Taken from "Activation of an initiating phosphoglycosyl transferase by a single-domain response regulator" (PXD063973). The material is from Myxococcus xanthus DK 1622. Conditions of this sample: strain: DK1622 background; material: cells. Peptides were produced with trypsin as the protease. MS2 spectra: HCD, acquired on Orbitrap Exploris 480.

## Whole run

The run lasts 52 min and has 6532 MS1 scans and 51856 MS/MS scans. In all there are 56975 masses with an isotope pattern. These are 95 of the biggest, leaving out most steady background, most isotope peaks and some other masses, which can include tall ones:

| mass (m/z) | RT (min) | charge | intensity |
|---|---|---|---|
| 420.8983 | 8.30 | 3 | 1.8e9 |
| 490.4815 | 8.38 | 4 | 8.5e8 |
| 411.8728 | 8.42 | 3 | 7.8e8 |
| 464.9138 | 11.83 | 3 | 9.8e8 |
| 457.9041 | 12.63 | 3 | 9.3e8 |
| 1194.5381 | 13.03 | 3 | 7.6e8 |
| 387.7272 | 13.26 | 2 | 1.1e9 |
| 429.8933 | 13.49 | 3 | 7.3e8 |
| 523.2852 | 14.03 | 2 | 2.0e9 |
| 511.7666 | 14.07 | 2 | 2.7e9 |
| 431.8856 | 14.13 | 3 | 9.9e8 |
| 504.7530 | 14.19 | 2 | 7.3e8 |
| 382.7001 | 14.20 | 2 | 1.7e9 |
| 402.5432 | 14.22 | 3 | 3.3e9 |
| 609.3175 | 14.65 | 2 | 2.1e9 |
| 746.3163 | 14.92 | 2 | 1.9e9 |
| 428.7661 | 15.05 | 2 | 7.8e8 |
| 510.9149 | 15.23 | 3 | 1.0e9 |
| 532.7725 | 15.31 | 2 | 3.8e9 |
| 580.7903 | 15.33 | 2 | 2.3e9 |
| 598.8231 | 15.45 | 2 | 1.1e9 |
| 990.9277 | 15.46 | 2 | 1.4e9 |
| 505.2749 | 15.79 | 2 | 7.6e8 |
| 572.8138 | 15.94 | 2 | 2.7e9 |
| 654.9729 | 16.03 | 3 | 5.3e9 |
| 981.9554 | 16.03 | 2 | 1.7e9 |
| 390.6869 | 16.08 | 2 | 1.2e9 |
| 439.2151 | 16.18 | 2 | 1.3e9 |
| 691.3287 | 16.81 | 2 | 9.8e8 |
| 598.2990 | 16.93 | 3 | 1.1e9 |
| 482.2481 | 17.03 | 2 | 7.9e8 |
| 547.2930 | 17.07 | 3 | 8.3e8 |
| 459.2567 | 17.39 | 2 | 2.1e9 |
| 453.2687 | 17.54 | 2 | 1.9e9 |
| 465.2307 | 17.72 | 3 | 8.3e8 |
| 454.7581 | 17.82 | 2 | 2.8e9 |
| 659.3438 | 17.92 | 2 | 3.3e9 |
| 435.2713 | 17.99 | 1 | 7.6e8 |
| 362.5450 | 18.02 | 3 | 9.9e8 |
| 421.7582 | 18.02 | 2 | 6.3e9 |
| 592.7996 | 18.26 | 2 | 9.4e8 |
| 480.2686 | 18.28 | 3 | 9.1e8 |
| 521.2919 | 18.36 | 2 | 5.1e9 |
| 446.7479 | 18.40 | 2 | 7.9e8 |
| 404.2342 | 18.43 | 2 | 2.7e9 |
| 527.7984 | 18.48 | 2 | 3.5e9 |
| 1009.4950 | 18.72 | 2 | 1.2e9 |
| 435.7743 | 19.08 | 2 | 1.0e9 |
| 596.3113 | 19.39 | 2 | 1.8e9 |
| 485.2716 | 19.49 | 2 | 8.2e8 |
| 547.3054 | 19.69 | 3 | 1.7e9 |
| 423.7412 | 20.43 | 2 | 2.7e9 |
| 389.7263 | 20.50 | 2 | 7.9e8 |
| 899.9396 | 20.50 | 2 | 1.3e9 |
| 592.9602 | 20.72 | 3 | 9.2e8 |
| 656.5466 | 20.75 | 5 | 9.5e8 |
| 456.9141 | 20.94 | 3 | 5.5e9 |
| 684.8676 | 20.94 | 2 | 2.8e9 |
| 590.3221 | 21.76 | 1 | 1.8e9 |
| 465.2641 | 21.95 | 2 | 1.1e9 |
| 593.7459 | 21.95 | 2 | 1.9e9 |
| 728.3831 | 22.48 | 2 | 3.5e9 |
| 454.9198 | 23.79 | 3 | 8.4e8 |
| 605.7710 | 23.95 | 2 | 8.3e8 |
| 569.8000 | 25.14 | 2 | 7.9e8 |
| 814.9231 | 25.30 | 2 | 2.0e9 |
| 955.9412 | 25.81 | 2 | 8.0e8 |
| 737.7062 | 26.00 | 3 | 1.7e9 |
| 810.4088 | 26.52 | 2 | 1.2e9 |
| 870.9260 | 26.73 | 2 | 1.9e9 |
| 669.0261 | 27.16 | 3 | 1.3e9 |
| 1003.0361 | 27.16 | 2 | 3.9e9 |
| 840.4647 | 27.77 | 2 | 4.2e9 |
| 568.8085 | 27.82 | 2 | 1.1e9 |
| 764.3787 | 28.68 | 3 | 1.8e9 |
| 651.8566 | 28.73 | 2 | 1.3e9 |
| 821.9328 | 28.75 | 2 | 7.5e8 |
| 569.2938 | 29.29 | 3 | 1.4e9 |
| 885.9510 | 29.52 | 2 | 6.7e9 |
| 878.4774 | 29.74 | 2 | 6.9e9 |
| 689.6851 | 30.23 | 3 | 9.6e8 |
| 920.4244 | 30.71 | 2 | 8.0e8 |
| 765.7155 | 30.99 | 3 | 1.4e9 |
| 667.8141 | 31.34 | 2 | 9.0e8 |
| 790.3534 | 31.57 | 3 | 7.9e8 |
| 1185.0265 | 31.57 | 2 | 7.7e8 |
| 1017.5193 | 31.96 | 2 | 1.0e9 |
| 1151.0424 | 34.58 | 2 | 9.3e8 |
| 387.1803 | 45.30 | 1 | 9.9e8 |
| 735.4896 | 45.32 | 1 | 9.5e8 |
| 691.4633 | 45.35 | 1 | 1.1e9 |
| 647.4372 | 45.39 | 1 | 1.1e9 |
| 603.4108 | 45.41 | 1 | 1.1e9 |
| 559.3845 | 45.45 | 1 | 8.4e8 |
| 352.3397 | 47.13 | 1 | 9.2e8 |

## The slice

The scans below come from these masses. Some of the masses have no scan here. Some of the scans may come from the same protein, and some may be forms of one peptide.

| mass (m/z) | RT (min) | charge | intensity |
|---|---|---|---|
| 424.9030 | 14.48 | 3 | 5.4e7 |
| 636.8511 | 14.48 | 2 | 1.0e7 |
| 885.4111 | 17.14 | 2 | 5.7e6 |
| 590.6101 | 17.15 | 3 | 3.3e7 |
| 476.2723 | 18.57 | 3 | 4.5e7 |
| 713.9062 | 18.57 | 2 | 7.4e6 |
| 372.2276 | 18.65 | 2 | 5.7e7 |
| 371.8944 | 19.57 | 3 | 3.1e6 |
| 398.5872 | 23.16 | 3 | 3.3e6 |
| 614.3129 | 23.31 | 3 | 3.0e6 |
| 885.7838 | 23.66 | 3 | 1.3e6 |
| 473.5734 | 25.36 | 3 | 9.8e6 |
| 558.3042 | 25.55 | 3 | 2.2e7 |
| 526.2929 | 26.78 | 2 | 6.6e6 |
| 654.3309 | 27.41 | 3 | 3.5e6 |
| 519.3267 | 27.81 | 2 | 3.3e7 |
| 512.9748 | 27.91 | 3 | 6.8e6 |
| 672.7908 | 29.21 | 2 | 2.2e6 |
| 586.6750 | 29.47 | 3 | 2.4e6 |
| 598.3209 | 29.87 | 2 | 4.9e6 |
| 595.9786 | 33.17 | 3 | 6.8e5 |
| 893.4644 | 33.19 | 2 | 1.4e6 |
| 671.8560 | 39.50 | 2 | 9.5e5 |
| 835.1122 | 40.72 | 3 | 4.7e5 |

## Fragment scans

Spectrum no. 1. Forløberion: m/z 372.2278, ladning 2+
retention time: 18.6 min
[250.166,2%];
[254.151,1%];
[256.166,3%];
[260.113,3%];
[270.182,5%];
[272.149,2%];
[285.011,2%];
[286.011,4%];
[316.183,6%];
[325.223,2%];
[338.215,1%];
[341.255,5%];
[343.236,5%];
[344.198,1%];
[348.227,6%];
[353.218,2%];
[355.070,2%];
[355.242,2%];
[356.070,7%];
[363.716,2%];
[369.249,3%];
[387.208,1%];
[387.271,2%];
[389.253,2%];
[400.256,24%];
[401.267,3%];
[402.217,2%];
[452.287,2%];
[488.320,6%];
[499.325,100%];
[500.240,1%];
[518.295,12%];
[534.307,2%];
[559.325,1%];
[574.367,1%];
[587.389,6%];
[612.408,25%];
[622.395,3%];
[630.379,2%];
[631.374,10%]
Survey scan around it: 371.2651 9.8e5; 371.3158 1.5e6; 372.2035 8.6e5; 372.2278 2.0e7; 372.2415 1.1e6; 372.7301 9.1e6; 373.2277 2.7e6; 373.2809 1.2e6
Possible sequences: {"MIVGVPK": "probable, 85%"}
Protein: Alanine dehydrogenase (ald, Q1D4V2)
Labelled peaks: y5(2+) (250.166), int GVP (254.151), int VGV (256.166), int IVG (270.182), y3-H2O (325.223), y3 (343.236), b3 (344.198), int VGVP (353.218), p-NH3(2+) (363.716), int IVGV (369.249), y4 (400.256), y5 (499.325), y6 (612.408)

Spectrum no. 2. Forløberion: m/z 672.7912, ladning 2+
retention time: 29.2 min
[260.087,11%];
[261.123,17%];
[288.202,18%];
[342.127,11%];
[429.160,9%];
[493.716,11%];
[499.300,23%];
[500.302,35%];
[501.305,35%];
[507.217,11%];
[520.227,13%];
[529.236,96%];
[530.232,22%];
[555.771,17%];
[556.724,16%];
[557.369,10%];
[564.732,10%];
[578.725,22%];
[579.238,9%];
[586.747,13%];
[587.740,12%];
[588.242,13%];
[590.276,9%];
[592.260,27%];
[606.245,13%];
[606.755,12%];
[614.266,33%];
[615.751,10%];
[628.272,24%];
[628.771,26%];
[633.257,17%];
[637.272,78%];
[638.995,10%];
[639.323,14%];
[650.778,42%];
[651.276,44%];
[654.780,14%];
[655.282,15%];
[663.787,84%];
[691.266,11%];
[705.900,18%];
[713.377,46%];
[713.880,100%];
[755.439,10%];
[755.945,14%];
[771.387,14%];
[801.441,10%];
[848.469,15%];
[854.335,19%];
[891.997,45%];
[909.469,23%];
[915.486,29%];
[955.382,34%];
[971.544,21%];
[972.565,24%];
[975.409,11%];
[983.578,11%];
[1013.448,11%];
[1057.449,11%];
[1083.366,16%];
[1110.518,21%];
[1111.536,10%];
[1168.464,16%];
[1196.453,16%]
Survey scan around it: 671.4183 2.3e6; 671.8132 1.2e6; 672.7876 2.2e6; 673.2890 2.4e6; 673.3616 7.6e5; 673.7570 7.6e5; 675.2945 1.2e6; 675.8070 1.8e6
Possible sequences: no confident match

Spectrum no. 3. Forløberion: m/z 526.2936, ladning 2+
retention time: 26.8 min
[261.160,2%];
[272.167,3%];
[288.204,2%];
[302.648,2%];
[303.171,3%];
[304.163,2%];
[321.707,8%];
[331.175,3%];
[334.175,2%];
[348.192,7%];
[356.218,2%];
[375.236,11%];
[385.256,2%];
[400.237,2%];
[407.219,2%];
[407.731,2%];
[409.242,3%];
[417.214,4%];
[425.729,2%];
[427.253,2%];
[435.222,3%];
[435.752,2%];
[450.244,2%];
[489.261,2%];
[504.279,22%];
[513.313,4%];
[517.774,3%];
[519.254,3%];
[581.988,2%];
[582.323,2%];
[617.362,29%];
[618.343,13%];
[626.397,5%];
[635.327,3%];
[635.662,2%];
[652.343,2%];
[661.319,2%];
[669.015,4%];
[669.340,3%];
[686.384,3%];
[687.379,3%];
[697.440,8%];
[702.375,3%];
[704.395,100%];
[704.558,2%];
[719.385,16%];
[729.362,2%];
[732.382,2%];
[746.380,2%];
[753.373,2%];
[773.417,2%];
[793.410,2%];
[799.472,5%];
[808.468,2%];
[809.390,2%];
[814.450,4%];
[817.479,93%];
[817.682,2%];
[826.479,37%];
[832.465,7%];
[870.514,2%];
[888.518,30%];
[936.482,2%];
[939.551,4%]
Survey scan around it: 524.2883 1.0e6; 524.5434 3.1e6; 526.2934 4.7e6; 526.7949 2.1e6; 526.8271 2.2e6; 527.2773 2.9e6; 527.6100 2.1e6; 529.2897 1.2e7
Possible sequences: {"YALSLESLR": "confident, 99%"}
Protein: CheW-like domain-containing protein (MXAN_6030, Q1CZK8)
Labelled peaks: y2 (288.204), b3 (348.192), y3 (375.236), y7-H2O(2+) (400.237), y7(2+) (409.242), b4-H2O (417.214), b4 (435.222), y8-H2O(2+) (435.752), y4 (504.279), y5 (617.362), y6-H2O (686.384), y6 (704.395), b7-H2O (746.380), y7-H2O (799.472), y7 (817.479), y8-H2O (870.514), y8 (888.518)
Likely interfering peptide: IIEALQLPR (2+, m/z 526.83): b3 (356.218), y3 (385.256), b4 (427.253), y4 (513.313), y5 (626.397), y6 (697.440), y7 (826.479)

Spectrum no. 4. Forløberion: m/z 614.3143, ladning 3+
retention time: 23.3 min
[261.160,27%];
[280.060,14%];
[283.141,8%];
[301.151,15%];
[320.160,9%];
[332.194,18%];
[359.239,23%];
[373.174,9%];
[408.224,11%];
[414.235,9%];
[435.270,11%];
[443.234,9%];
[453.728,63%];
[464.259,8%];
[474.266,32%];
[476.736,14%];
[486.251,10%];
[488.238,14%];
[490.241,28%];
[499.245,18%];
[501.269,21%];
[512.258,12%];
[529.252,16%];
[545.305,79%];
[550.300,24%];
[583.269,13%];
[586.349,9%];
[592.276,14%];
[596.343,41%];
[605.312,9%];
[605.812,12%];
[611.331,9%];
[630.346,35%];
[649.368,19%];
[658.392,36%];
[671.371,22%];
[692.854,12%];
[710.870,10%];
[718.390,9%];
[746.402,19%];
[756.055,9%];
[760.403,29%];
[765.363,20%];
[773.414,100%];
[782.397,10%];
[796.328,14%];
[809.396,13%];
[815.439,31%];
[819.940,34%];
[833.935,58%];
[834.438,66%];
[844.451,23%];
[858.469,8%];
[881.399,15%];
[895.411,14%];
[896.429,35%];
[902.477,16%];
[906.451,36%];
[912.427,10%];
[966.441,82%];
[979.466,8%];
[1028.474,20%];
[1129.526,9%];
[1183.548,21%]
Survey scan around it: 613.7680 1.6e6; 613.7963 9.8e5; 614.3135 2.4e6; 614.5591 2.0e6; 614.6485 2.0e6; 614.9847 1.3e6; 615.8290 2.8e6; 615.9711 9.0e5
Possible sequences: {"VLNHFGGGNTADIADAIR": "confident, 99%"}
Protein: Peptidase, S8A (Subtilisin) subfamily (MXAN_3285, Q1D789)
Labelled peaks: y3 (359.239), b4 (464.259), y4 (474.266), b10-H2O(2+) (490.241), b10(2+) (499.245), int LNHF (512.258), y5 (545.305), b12-H2O(2+) (583.269), b12(2+) (592.276), b5 (611.331), y6 (658.392), b8-NH3 (765.363), y7 (773.414), b8 (782.397), y8 (844.451), b9 (896.429), b10-H2O (979.466), b12 (1183.548)

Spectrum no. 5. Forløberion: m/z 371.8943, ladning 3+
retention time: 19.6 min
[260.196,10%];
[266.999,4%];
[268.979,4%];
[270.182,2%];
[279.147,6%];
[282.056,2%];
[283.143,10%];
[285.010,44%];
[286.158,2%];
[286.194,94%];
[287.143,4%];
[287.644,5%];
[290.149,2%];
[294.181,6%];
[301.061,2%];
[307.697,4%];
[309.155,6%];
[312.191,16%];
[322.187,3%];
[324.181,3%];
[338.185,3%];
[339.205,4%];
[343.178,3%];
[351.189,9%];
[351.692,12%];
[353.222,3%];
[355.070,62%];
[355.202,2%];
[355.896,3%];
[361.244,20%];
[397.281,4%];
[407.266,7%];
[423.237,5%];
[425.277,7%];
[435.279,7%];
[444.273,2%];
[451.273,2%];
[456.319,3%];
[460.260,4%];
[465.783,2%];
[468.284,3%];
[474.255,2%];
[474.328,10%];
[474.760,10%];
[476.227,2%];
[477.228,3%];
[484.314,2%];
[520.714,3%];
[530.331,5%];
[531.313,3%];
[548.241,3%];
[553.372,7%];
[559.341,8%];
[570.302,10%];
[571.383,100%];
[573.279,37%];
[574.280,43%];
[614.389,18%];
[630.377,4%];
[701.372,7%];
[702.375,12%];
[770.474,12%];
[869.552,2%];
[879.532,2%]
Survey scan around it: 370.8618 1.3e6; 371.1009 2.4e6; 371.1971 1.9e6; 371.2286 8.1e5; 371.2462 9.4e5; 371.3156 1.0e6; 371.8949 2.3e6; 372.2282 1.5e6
Relative to scan 1, this peptide measures about 370.22 Da heavier. Shifted by that mass, divided by the ion's charge: scan 1's y4 to 770.474 (y7 here), y5 to 869.552 (y8 here), y5(2+) to 435.279 (y8(2+) here).
Possible sequences: {"MIVGVPKEIK": "probable, 90%"}
Protein: Alanine dehydrogenase (ald, Q1D4V2)
Labelled peaks: y2 (260.196), y5(2+) (307.697), y8(2+) (435.279), y5 (614.389), y7 (770.474), y8 (869.552)

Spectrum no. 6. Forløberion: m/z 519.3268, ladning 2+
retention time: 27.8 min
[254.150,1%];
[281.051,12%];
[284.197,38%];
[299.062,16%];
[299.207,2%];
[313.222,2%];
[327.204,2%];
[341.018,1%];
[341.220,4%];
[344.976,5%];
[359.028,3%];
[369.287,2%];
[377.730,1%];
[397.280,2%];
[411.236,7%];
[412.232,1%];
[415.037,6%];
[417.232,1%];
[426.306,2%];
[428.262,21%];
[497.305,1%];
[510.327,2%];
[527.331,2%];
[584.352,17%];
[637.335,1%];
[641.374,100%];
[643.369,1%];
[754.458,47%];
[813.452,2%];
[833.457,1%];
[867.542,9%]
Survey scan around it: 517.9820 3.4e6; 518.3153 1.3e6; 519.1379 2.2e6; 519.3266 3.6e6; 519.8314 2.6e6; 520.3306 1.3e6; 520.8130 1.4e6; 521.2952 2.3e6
Possible sequences: {"GILLGGVPGVR": "confident, 99%"}
Protein: Alanine dehydrogenase (ald, Q1D4V2)
Labelled peaks: int GVP (254.150), b3 (284.197), int LGGV (327.204), int LLGG (341.220), a4 (369.287), y8(2+) (377.730), b4 (397.280), y4-NH3 (411.236), y4 (428.262), p-H2O(2+) (510.327), y5 (527.331), y6 (584.352), y7 (641.374), y8 (754.458), y9 (867.542)

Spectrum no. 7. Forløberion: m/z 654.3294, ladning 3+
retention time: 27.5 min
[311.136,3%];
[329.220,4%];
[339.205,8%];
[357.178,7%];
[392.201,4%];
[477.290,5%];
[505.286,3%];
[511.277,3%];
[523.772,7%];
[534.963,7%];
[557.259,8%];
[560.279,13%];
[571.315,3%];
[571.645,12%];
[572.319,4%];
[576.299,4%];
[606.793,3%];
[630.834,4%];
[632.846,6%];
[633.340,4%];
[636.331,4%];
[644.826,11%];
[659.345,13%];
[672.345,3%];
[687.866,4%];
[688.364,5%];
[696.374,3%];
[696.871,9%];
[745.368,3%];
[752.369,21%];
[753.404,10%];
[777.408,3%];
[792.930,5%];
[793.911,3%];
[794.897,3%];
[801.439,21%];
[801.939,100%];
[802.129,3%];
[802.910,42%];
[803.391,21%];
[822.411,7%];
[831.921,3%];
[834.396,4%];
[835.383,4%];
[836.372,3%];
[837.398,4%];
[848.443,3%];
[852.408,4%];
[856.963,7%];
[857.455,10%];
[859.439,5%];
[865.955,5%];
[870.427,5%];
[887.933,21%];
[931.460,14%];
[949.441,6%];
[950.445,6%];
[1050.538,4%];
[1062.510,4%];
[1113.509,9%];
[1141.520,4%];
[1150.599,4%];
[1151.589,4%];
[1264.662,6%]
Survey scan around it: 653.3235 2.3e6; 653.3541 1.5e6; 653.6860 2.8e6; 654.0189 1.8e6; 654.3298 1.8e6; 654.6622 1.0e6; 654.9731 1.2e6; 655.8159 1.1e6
Possible sequences: {"VSGLTGEGVDALRDDMLGR": "probable, 90%"}
Protein: tRNA modification GTPase MnmE (mnmE, Q1CVG4)
Labelled peaks: b4-H2O (339.205), y9(2+) (523.772), y11(2+) (630.834), y12(2+) (659.345), y14(2+) (752.369), y16(2+) (859.439), y17(2+) (887.933), y18(2+) (931.460)

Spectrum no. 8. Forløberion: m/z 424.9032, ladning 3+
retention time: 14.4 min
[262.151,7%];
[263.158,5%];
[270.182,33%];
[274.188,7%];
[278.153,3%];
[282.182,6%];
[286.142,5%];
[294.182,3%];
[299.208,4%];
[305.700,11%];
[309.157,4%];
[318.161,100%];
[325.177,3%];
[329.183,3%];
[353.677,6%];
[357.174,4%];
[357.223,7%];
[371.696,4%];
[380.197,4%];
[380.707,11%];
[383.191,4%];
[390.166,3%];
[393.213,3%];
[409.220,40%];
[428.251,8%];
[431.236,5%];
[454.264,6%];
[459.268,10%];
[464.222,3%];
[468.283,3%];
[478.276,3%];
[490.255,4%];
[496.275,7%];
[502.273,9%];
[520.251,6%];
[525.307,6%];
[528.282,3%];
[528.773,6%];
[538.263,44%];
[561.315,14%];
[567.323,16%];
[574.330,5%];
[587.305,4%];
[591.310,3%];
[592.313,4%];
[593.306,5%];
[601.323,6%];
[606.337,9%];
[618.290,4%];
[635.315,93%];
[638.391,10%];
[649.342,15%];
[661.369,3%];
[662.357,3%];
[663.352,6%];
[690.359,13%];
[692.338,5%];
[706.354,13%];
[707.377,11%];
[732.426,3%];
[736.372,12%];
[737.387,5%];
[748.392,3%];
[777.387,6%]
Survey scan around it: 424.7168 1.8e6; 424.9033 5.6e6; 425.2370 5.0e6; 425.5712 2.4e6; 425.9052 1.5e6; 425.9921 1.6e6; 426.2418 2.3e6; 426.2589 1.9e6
Possible sequences: {"VKEPIAPEYAR": "confident, 99%"}
Protein: Alanine dehydrogenase (ald, Q1D4V2)
Labelled peaks: int PIA (282.182), y5-H2O(2+) (309.157), y5(2+) (318.161), y6(2+) (353.677), int PEY (390.166), y3 (409.220), b4 (454.264), int KEPI (468.283), y4-H2O (520.251), y4 (538.263), y5-NH3 (618.290), y5 (635.315), b6 (638.391), y6 (706.354)

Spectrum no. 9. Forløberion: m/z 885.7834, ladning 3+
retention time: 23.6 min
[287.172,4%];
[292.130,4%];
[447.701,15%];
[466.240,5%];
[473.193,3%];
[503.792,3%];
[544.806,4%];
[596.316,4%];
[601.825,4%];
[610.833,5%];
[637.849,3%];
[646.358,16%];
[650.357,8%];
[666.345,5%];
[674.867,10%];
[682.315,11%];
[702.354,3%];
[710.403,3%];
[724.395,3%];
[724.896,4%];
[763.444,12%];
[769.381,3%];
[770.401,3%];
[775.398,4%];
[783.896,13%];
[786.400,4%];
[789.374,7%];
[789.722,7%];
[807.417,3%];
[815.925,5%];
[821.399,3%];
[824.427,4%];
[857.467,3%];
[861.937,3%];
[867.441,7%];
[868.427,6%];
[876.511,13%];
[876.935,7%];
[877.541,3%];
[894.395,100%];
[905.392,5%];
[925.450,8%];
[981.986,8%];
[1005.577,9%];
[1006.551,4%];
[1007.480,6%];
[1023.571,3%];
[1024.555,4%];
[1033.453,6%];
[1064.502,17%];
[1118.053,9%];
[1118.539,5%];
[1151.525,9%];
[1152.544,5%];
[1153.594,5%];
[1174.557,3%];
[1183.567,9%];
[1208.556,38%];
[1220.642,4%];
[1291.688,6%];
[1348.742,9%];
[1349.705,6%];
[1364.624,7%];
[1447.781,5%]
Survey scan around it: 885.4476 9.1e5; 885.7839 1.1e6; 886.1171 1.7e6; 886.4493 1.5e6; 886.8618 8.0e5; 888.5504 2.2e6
Possible sequences: {"IAAGHTVLIETNAGVGSGIPDSEYQR": "confident, 99%"}
Protein: Alanine dehydrogenase (ald, Q1D4V2)
Labelled peaks: int YQ (292.130), y7(2+) (447.701), y3 (466.240), b11-H2O(2+) (544.806), b12-H2O(2+) (601.825), b12(2+) (610.833), b13-NH3(2+) (637.849), b13(2+) (646.358), b7 (650.357), b14-NH3(2+) (666.345), b14(2+) (674.867), y5 (682.315), b15(2+) (724.395), b15(2+)+i (724.896), b8 (763.444), b18-H2O(2+) (815.925), y7 (894.395), b10 (1005.577), y8 (1007.480), y9 (1064.502), y10 (1151.525), y11 (1208.556), b12 (1220.642), b13 (1291.688), b14 (1348.742), y13 (1364.624), b15 (1447.781)

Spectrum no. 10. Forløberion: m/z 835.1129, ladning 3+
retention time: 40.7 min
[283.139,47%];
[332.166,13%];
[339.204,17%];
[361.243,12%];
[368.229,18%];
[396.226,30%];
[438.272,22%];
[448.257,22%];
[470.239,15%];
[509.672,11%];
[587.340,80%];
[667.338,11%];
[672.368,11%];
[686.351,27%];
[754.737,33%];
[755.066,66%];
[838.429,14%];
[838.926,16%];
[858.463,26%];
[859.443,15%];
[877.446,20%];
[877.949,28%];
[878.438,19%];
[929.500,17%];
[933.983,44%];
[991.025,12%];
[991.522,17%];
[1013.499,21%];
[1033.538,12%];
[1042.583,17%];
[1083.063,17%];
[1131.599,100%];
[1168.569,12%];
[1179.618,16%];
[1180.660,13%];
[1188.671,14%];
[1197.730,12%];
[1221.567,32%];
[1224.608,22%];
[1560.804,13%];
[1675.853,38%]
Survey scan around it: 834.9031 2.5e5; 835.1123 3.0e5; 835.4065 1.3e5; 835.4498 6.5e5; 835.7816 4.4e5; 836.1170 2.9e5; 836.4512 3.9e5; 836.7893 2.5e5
Possible sequences: {"IQPGQIIYTYFHLAGVDPELTK": "confident, 99%"}
Protein: Alanine dehydrogenase (ald, Q1D4V2)
Labelled peaks: int QPG (283.139), b3 (339.204), y3 (361.243), a4 (368.229), b4 (396.226), y5 (587.340), y20(3+) (754.737), y20(3+)+i (755.066), y8 (858.463), y15(2+) (877.446), y15(2+)+i (877.949), y9 (929.500), y16(2+) (933.983), y10 (1042.583), y19(2+) (1083.063), y20(2+) (1131.599), y11 (1179.618)

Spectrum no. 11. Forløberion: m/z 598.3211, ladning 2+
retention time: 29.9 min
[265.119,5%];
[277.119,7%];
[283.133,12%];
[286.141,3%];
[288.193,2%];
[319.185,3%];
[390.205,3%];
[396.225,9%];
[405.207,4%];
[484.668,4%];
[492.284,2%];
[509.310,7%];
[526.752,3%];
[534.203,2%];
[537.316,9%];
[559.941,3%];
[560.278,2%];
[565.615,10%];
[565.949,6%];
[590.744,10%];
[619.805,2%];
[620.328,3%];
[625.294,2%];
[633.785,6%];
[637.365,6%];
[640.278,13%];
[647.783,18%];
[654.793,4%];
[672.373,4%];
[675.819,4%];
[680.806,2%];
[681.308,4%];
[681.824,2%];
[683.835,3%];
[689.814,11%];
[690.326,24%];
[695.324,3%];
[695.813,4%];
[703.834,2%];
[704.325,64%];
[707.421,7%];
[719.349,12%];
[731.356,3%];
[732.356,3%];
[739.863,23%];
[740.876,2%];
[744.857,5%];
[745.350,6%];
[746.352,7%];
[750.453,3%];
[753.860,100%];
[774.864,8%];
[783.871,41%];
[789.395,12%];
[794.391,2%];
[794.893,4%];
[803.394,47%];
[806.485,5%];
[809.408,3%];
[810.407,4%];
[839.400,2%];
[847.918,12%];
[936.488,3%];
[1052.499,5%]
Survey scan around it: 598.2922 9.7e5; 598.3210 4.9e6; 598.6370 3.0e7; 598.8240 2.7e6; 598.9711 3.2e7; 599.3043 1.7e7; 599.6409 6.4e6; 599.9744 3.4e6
Possible sequences: {"IQPGQIIYTY": "likely, 75%"}
Protein: Alanine dehydrogenase (ald, Q1D4V2), if the peptide is right
Labelled peaks: y2-H2O (265.119), y2 (283.133), b4 (396.225), b6-NH3 (620.328), b6 (637.365), y5 (672.373), b7 (750.453), y8-H2O (936.488)

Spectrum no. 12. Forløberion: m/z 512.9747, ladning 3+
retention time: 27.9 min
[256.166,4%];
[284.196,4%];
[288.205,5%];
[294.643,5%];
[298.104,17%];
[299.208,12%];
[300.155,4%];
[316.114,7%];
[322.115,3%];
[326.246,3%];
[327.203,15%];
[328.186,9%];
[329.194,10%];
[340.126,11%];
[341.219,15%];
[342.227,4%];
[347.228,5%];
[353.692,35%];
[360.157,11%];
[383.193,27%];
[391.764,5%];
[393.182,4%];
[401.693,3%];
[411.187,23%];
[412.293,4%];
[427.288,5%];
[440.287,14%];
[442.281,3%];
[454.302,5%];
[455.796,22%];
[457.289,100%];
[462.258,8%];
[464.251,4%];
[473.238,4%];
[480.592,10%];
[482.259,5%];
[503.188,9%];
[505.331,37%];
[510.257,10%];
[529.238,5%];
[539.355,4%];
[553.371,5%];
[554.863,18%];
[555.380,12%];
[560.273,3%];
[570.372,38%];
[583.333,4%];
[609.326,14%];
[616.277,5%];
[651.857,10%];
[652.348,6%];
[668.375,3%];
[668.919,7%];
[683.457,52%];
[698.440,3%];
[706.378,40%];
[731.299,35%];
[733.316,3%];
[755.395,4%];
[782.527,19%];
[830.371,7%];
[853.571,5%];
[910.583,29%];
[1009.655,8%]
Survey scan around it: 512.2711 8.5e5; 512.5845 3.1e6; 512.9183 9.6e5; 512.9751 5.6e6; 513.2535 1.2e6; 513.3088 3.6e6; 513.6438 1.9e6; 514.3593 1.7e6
Possible sequences: {"EADLVVGAVLIPGRK": "confident, 99%"}
Protein: Alanine dehydrogenase (ald, Q1D4V2)
Labelled peaks: int VVG (256.166), int AVL (284.196), b3-H2O (298.104), int ADL (300.155), b3 (316.114), int VLI (326.246), int VVGA (327.203), int DLV (328.186), int GAVL (341.219), y3-H2O (342.227), y7(2+) (391.764), b4-H2O (411.187), y8(2+) (427.288), y9(2+) (455.796), y4 (457.289), y10(2+) (505.331), b5-H2O (510.257), y11(2+) (554.863), y5 (570.372), b6-H2O (609.326), y13(2+) (668.919), y6 (683.457), b8 (755.395), y7 (782.527), y8 (853.571), y9 (910.583), y10 (1009.655)

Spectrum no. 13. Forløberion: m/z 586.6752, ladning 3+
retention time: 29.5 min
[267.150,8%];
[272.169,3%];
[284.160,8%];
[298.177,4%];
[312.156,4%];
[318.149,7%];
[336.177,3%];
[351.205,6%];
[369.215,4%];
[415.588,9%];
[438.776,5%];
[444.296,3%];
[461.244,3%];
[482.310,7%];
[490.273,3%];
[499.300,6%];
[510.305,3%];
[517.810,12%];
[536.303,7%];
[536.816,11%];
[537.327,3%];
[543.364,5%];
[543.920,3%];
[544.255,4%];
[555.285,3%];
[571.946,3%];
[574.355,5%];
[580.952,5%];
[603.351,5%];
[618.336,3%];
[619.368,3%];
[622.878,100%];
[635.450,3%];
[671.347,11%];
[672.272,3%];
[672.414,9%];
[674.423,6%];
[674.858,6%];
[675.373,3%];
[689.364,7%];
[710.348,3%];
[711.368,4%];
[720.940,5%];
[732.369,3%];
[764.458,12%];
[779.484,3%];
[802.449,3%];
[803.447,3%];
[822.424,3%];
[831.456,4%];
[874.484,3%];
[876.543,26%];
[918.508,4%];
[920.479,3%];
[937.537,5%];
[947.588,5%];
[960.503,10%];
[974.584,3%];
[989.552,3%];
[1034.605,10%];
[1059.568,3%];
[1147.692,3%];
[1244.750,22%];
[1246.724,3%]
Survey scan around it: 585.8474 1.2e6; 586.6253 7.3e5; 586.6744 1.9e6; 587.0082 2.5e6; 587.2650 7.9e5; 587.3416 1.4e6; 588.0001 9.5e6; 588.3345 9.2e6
Possible sequences: {"MVSPVPLSAPHVVGVLR": "confident, 99%"}
Protein: CheW-like domain-containing protein (MXAN_6030, Q1CZK8)
Labelled peaks: int VSP (284.160), int PLS (298.177), b3 (318.149), int PLSA (369.215), y8(2+) (438.776), y4 (444.296), y10(2+) (517.810), y5 (543.364), y11(2+) (574.355), y12(2+) (622.878), y13(2+) (672.414), y14(2+) (720.940), y15(2+) (764.458), y7 (779.484), y8 (876.543), y9 (947.588), y10 (1034.605), y11 (1147.692), y12 (1244.750)

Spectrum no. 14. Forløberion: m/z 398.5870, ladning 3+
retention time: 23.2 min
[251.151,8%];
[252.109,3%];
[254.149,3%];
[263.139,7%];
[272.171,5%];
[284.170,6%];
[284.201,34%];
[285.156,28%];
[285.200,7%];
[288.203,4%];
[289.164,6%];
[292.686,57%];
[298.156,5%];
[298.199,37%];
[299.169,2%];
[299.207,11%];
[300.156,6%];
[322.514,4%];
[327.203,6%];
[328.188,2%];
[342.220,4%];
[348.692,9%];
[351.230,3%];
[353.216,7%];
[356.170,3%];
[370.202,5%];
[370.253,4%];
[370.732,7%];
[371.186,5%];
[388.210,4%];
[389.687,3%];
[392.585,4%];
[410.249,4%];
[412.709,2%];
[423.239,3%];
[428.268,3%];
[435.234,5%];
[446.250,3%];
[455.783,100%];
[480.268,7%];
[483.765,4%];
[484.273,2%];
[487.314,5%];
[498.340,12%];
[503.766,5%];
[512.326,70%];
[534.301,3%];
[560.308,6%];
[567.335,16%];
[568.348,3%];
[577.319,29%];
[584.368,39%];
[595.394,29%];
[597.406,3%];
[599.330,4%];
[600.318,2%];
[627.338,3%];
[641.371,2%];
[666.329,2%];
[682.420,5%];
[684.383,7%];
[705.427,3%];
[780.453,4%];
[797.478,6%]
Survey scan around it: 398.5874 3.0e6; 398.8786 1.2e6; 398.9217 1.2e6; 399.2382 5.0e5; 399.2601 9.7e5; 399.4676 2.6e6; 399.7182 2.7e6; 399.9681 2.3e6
Against scan 6, this peptide measures about 156.10 Da heavier. Shared peaks include that scan's b3. Shifted by that mass, divided by the ion's charge: scan 6's y4 to 584.368 (y5 here), y7 to 797.478 (y8 here), y8(2+) to 455.783 (y9(2+) here).
Possible sequences: {"GILLGGVPGVRR": "confident, 99%"}
Protein: Alanine dehydrogenase (ald, Q1D4V2)
Labelled peaks: int GVP (254.149), y5-NH3(2+) (284.170), b3 (284.201), y5(2+) (292.686), int LGGV (327.203), y6(2+) (342.220), y7(2+) (370.732), p-H2O(3+) (392.585), y9(2+) (455.783), y4 (487.314), y10(2+) (512.326), y5-NH3 (567.335), y5 (584.368), y8-NH3 (780.453), y8 (797.478)

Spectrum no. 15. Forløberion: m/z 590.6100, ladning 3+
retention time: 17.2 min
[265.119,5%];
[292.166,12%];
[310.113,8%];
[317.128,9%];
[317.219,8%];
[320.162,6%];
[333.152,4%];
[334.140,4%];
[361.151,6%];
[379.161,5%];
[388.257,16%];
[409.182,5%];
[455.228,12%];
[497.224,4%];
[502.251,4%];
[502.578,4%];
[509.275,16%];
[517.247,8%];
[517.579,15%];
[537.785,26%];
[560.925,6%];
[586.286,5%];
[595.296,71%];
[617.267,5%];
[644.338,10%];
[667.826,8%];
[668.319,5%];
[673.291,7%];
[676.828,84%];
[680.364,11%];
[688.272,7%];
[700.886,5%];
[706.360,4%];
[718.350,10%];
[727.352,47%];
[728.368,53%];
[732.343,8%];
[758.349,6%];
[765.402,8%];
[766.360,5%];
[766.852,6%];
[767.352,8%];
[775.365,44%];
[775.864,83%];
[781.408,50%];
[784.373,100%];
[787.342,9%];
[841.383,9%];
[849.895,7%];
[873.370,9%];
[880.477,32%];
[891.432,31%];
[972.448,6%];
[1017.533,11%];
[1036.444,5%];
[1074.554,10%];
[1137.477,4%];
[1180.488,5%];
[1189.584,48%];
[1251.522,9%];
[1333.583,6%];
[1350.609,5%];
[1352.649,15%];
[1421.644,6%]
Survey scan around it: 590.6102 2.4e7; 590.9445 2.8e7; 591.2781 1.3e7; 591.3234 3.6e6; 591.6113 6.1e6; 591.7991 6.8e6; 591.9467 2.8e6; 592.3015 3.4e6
Possible sequences: {"AMNTYN(deam)GHVTYEAVAK": "confident, 99%"}
Protein: Alanine dehydrogenase (ald, Q1D4V2)
Labelled peaks: int TY (265.119), int N(deam)GH (310.113), b3 (317.128), y3 (317.219), int NTY-H2O (361.151), int NTY (379.161), y4 (388.257), int N(deam)GHV (409.182), y9(2+) (509.275), y10(2+) (537.785), y11-H2O(2+) (586.286), y11(2+) (595.296), y12-H2O(2+) (667.826), y12-NH3(2+) (668.319), y12(2+) (676.828), y6 (680.364), y13-H2O(2+) (718.350), y13(2+) (727.352), y14-H2O(2+) (775.365), y14-NH3(2+) (775.864), y7 (781.408), y14(2+) (784.373), y15-NH3(2+) (841.383), y15(2+) (849.895), y8 (880.477), y9 (1017.533), y10 (1074.554), y11 (1189.584), y12 (1352.649)

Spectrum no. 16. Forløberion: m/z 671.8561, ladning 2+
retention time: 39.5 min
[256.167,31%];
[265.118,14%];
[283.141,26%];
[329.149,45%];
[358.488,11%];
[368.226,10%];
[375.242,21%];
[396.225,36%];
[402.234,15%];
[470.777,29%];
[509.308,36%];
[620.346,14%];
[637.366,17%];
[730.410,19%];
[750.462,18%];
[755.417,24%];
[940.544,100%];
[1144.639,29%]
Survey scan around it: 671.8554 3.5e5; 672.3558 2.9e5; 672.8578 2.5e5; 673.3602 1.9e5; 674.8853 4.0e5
Possible sequences: {"IQPGQIIYTYF": "probable, 85%"}
Protein: Alanine dehydrogenase (ald, Q1D4V2)
Labelled peaks: int QPG (283.141), y2 (329.149), a4 (368.226), b4 (396.225), int PGQII (509.308), b6-NH3 (620.346), b6 (637.366), b7 (750.462)

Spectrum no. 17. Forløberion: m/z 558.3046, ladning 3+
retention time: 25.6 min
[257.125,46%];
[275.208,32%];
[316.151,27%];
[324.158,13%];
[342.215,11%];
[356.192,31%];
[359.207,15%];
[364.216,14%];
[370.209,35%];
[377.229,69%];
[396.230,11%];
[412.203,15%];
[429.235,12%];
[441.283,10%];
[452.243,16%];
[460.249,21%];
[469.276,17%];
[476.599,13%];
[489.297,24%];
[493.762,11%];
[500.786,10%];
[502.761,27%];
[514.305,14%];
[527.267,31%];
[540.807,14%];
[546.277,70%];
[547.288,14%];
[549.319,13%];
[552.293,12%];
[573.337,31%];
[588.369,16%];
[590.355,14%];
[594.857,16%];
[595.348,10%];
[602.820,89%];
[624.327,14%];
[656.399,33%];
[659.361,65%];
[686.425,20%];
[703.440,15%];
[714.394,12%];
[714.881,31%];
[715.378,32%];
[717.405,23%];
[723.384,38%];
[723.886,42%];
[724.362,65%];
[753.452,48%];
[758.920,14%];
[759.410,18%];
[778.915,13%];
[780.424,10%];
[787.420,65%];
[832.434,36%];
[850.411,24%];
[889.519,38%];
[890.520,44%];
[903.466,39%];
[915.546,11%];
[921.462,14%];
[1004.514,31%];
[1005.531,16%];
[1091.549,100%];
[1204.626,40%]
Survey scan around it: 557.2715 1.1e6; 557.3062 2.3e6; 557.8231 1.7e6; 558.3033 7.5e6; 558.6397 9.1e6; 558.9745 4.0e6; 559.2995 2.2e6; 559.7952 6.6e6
Possible sequences: {"VGAQIISTADEVWKR": "confident, 99%"}
Protein: Alanine dehydrogenase (ald, Q1D4V2)
Labelled peaks: int GAQ (257.125), b4 (356.192), y5(2+) (359.207), int GAQI (370.209), a5 (441.283), y7(2+) (452.243), b5 (469.276), y3 (489.297), y8-H2O(2+) (493.762), y8(2+) (502.761), y9(2+) (546.277), y4 (588.369), y10(2+) (602.820), y11(2+) (659.361), y12-H2O(2+) (714.394), y12-NH3(2+) (714.881), y12-NH3(2+)+i (715.378), y5 (717.405), y12(2+) (723.384), y12(2+)+i (723.886), y14-NH3(2+) (778.915), y14(2+) (787.420), y6 (832.434), y7 (903.466), y8 (1004.514), y9 (1091.549), y10 (1204.626)
Likely interfering peptide: LSDLLLTPSR (2+, m/z 557.83): b3 (316.151), b4 (429.235), y4 (460.249), y5 (573.337)

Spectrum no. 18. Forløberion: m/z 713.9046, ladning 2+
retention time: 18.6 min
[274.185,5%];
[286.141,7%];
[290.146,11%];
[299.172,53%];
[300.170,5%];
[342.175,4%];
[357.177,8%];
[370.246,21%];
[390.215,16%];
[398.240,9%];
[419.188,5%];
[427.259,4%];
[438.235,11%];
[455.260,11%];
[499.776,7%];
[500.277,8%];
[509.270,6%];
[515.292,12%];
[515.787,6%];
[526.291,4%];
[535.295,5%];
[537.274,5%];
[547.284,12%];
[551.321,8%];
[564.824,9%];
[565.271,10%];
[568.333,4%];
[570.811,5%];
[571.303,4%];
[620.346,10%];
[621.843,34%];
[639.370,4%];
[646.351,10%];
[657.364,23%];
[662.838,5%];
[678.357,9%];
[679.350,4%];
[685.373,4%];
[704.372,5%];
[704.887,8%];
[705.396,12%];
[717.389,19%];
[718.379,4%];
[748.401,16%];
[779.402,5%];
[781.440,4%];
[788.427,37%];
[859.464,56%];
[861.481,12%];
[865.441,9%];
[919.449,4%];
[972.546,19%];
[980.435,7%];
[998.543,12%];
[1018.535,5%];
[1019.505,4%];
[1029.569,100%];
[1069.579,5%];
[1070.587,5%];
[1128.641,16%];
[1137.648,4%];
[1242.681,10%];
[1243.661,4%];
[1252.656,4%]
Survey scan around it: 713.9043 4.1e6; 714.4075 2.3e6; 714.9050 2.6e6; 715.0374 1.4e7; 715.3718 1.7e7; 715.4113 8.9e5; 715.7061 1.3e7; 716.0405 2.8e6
Possible sequences: {"IANVGLAAAVKEDR": "confident, 99%"}
Protein: Alanine dehydrogenase (ald, Q1D4V2)
Labelled peaks: y2 (290.146), b3 (299.172), int ANVG (342.175), a4 (370.246), b4 (398.240), y3 (419.188), b5-NH3 (438.235), b5 (455.260), y10(2+) (515.292), y4 (547.284), b6-NH3 (551.321), y11(2+) (564.824), y12(2+) (621.843), y5 (646.351), y13(2+) (657.364), p-NH3(2+) (705.396), y6 (717.389), y7 (788.427), y8 (859.464), y9 (972.546), y10 (1029.569), y11 (1128.641), y12 (1242.681)

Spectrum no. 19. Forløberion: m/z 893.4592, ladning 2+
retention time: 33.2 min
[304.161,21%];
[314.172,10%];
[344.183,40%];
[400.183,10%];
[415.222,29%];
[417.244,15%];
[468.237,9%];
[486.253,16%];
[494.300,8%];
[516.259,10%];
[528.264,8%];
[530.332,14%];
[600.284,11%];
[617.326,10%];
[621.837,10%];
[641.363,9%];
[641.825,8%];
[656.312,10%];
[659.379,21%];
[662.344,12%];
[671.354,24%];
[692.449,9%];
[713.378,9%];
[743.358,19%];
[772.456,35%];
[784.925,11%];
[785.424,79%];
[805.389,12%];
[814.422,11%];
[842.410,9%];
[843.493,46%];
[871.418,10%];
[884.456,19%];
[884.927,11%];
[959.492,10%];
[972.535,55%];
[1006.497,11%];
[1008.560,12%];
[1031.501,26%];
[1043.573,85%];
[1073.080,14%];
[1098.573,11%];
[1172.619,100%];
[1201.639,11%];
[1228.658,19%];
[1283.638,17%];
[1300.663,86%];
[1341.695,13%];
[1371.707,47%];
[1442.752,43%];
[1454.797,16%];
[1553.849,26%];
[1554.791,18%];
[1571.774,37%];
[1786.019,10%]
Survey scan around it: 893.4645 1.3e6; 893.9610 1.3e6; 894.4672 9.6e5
Possible sequences: {"TLEAAQEAEALELLER": "probable, 90%"}
Protein: CheW-like domain-containing protein (MXAN_6030, Q1CZK8)
Labelled peaks: y2 (304.161), int LEA (314.172), b3 (344.183), int EAAQ (400.183), b4 (415.222), y3 (417.244), b5-H2O (468.237), b5 (486.253), y4 (530.332), y5-H2O (641.363), y11-H2O(2+) (641.825), y5 (659.379), y13-NH3(2+) (713.378), b7 (743.358), y6 (772.456), y7 (843.493), p-H2O(2+) (884.456), y8 (972.535), y9 (1043.573), y10 (1172.619), y11-NH3 (1283.638), y11 (1300.663), y12 (1371.707), y13 (1442.752), y14-NH3 (1554.791), y14 (1571.774)

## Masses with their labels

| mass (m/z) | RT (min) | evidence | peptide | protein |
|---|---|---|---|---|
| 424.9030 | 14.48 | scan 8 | VKEPIAPEYAR | ald |
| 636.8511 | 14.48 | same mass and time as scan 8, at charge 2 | VKEPIAPEYAR | ald |
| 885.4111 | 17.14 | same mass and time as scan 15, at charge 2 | AMNTYN(deam)GHVTYEAVAK | ald |
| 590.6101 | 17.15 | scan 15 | AMNTYN(deam)GHVTYEAVAK | ald |
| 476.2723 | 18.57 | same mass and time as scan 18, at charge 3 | IANVGLAAAVKEDR | ald |
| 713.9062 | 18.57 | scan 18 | IANVGLAAAVKEDR | ald |
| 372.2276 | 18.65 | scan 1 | MIVGVPK | ald |
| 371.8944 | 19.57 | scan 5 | MIVGVPKEIK | ald |
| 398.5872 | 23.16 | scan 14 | GILLGGVPGVRR | ald |
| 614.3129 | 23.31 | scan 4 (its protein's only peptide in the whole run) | VLNHFGGGNTADIADAIR | Peptidase, S8A (Subtilisin) subfamily (Q1D789) (rests on one peptide) |
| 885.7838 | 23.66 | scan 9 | IAAGHTVLIETNAGVGSGIPDSEYQR | ald |
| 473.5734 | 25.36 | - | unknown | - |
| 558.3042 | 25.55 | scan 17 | VGAQIISTADEVWKR | ald |
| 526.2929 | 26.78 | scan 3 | YALSLESLR | CheW-like domain-containing protein (Q1CZK8) |
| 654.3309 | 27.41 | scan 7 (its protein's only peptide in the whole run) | VSGLTGEGVDALRDDMLGR | mnmE (rests on one peptide) |
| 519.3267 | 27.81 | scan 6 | GILLGGVPGVR | ald |
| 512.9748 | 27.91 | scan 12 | EADLVVGAVLIPGRK | ald |
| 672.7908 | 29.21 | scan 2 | unknown | - |
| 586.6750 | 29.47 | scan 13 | MVSPVPLSAPHVVGVLR | CheW-like domain-containing protein (Q1CZK8) |
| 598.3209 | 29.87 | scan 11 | IQPGQIIYTY (uncertain) | ald, if the peptide is right |
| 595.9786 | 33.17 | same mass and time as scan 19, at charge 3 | TLEAAQEAEALELLER | CheW-like domain-containing protein (Q1CZK8) |
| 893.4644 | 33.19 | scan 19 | TLEAAQEAEALELLER | CheW-like domain-containing protein (Q1CZK8) |
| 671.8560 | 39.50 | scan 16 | IQPGQIIYTYF | ald |
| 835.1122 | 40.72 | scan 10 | IQPGQIIYTYFHLAGVDPELTK | ald |

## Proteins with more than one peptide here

- Scans 1, 5, 6, 8, 9, 10, 12, 14, 15, 16, 17 and 18: 12 peptides of Alanine dehydrogenase (ald, Q1D4V2). These scans cover residues 1-10, 27-67, 74-106, 158-169, 232-246, 325-338 and 343-358 of its 374 residues. Scan 11 may belong here too.
- Scans 3, 13 and 19: 3 peptides of CheW-like domain-containing protein (MXAN_6030, Q1CZK8). These scans cover residues 7-22, 52-60 and 67-83 of its 182 residues.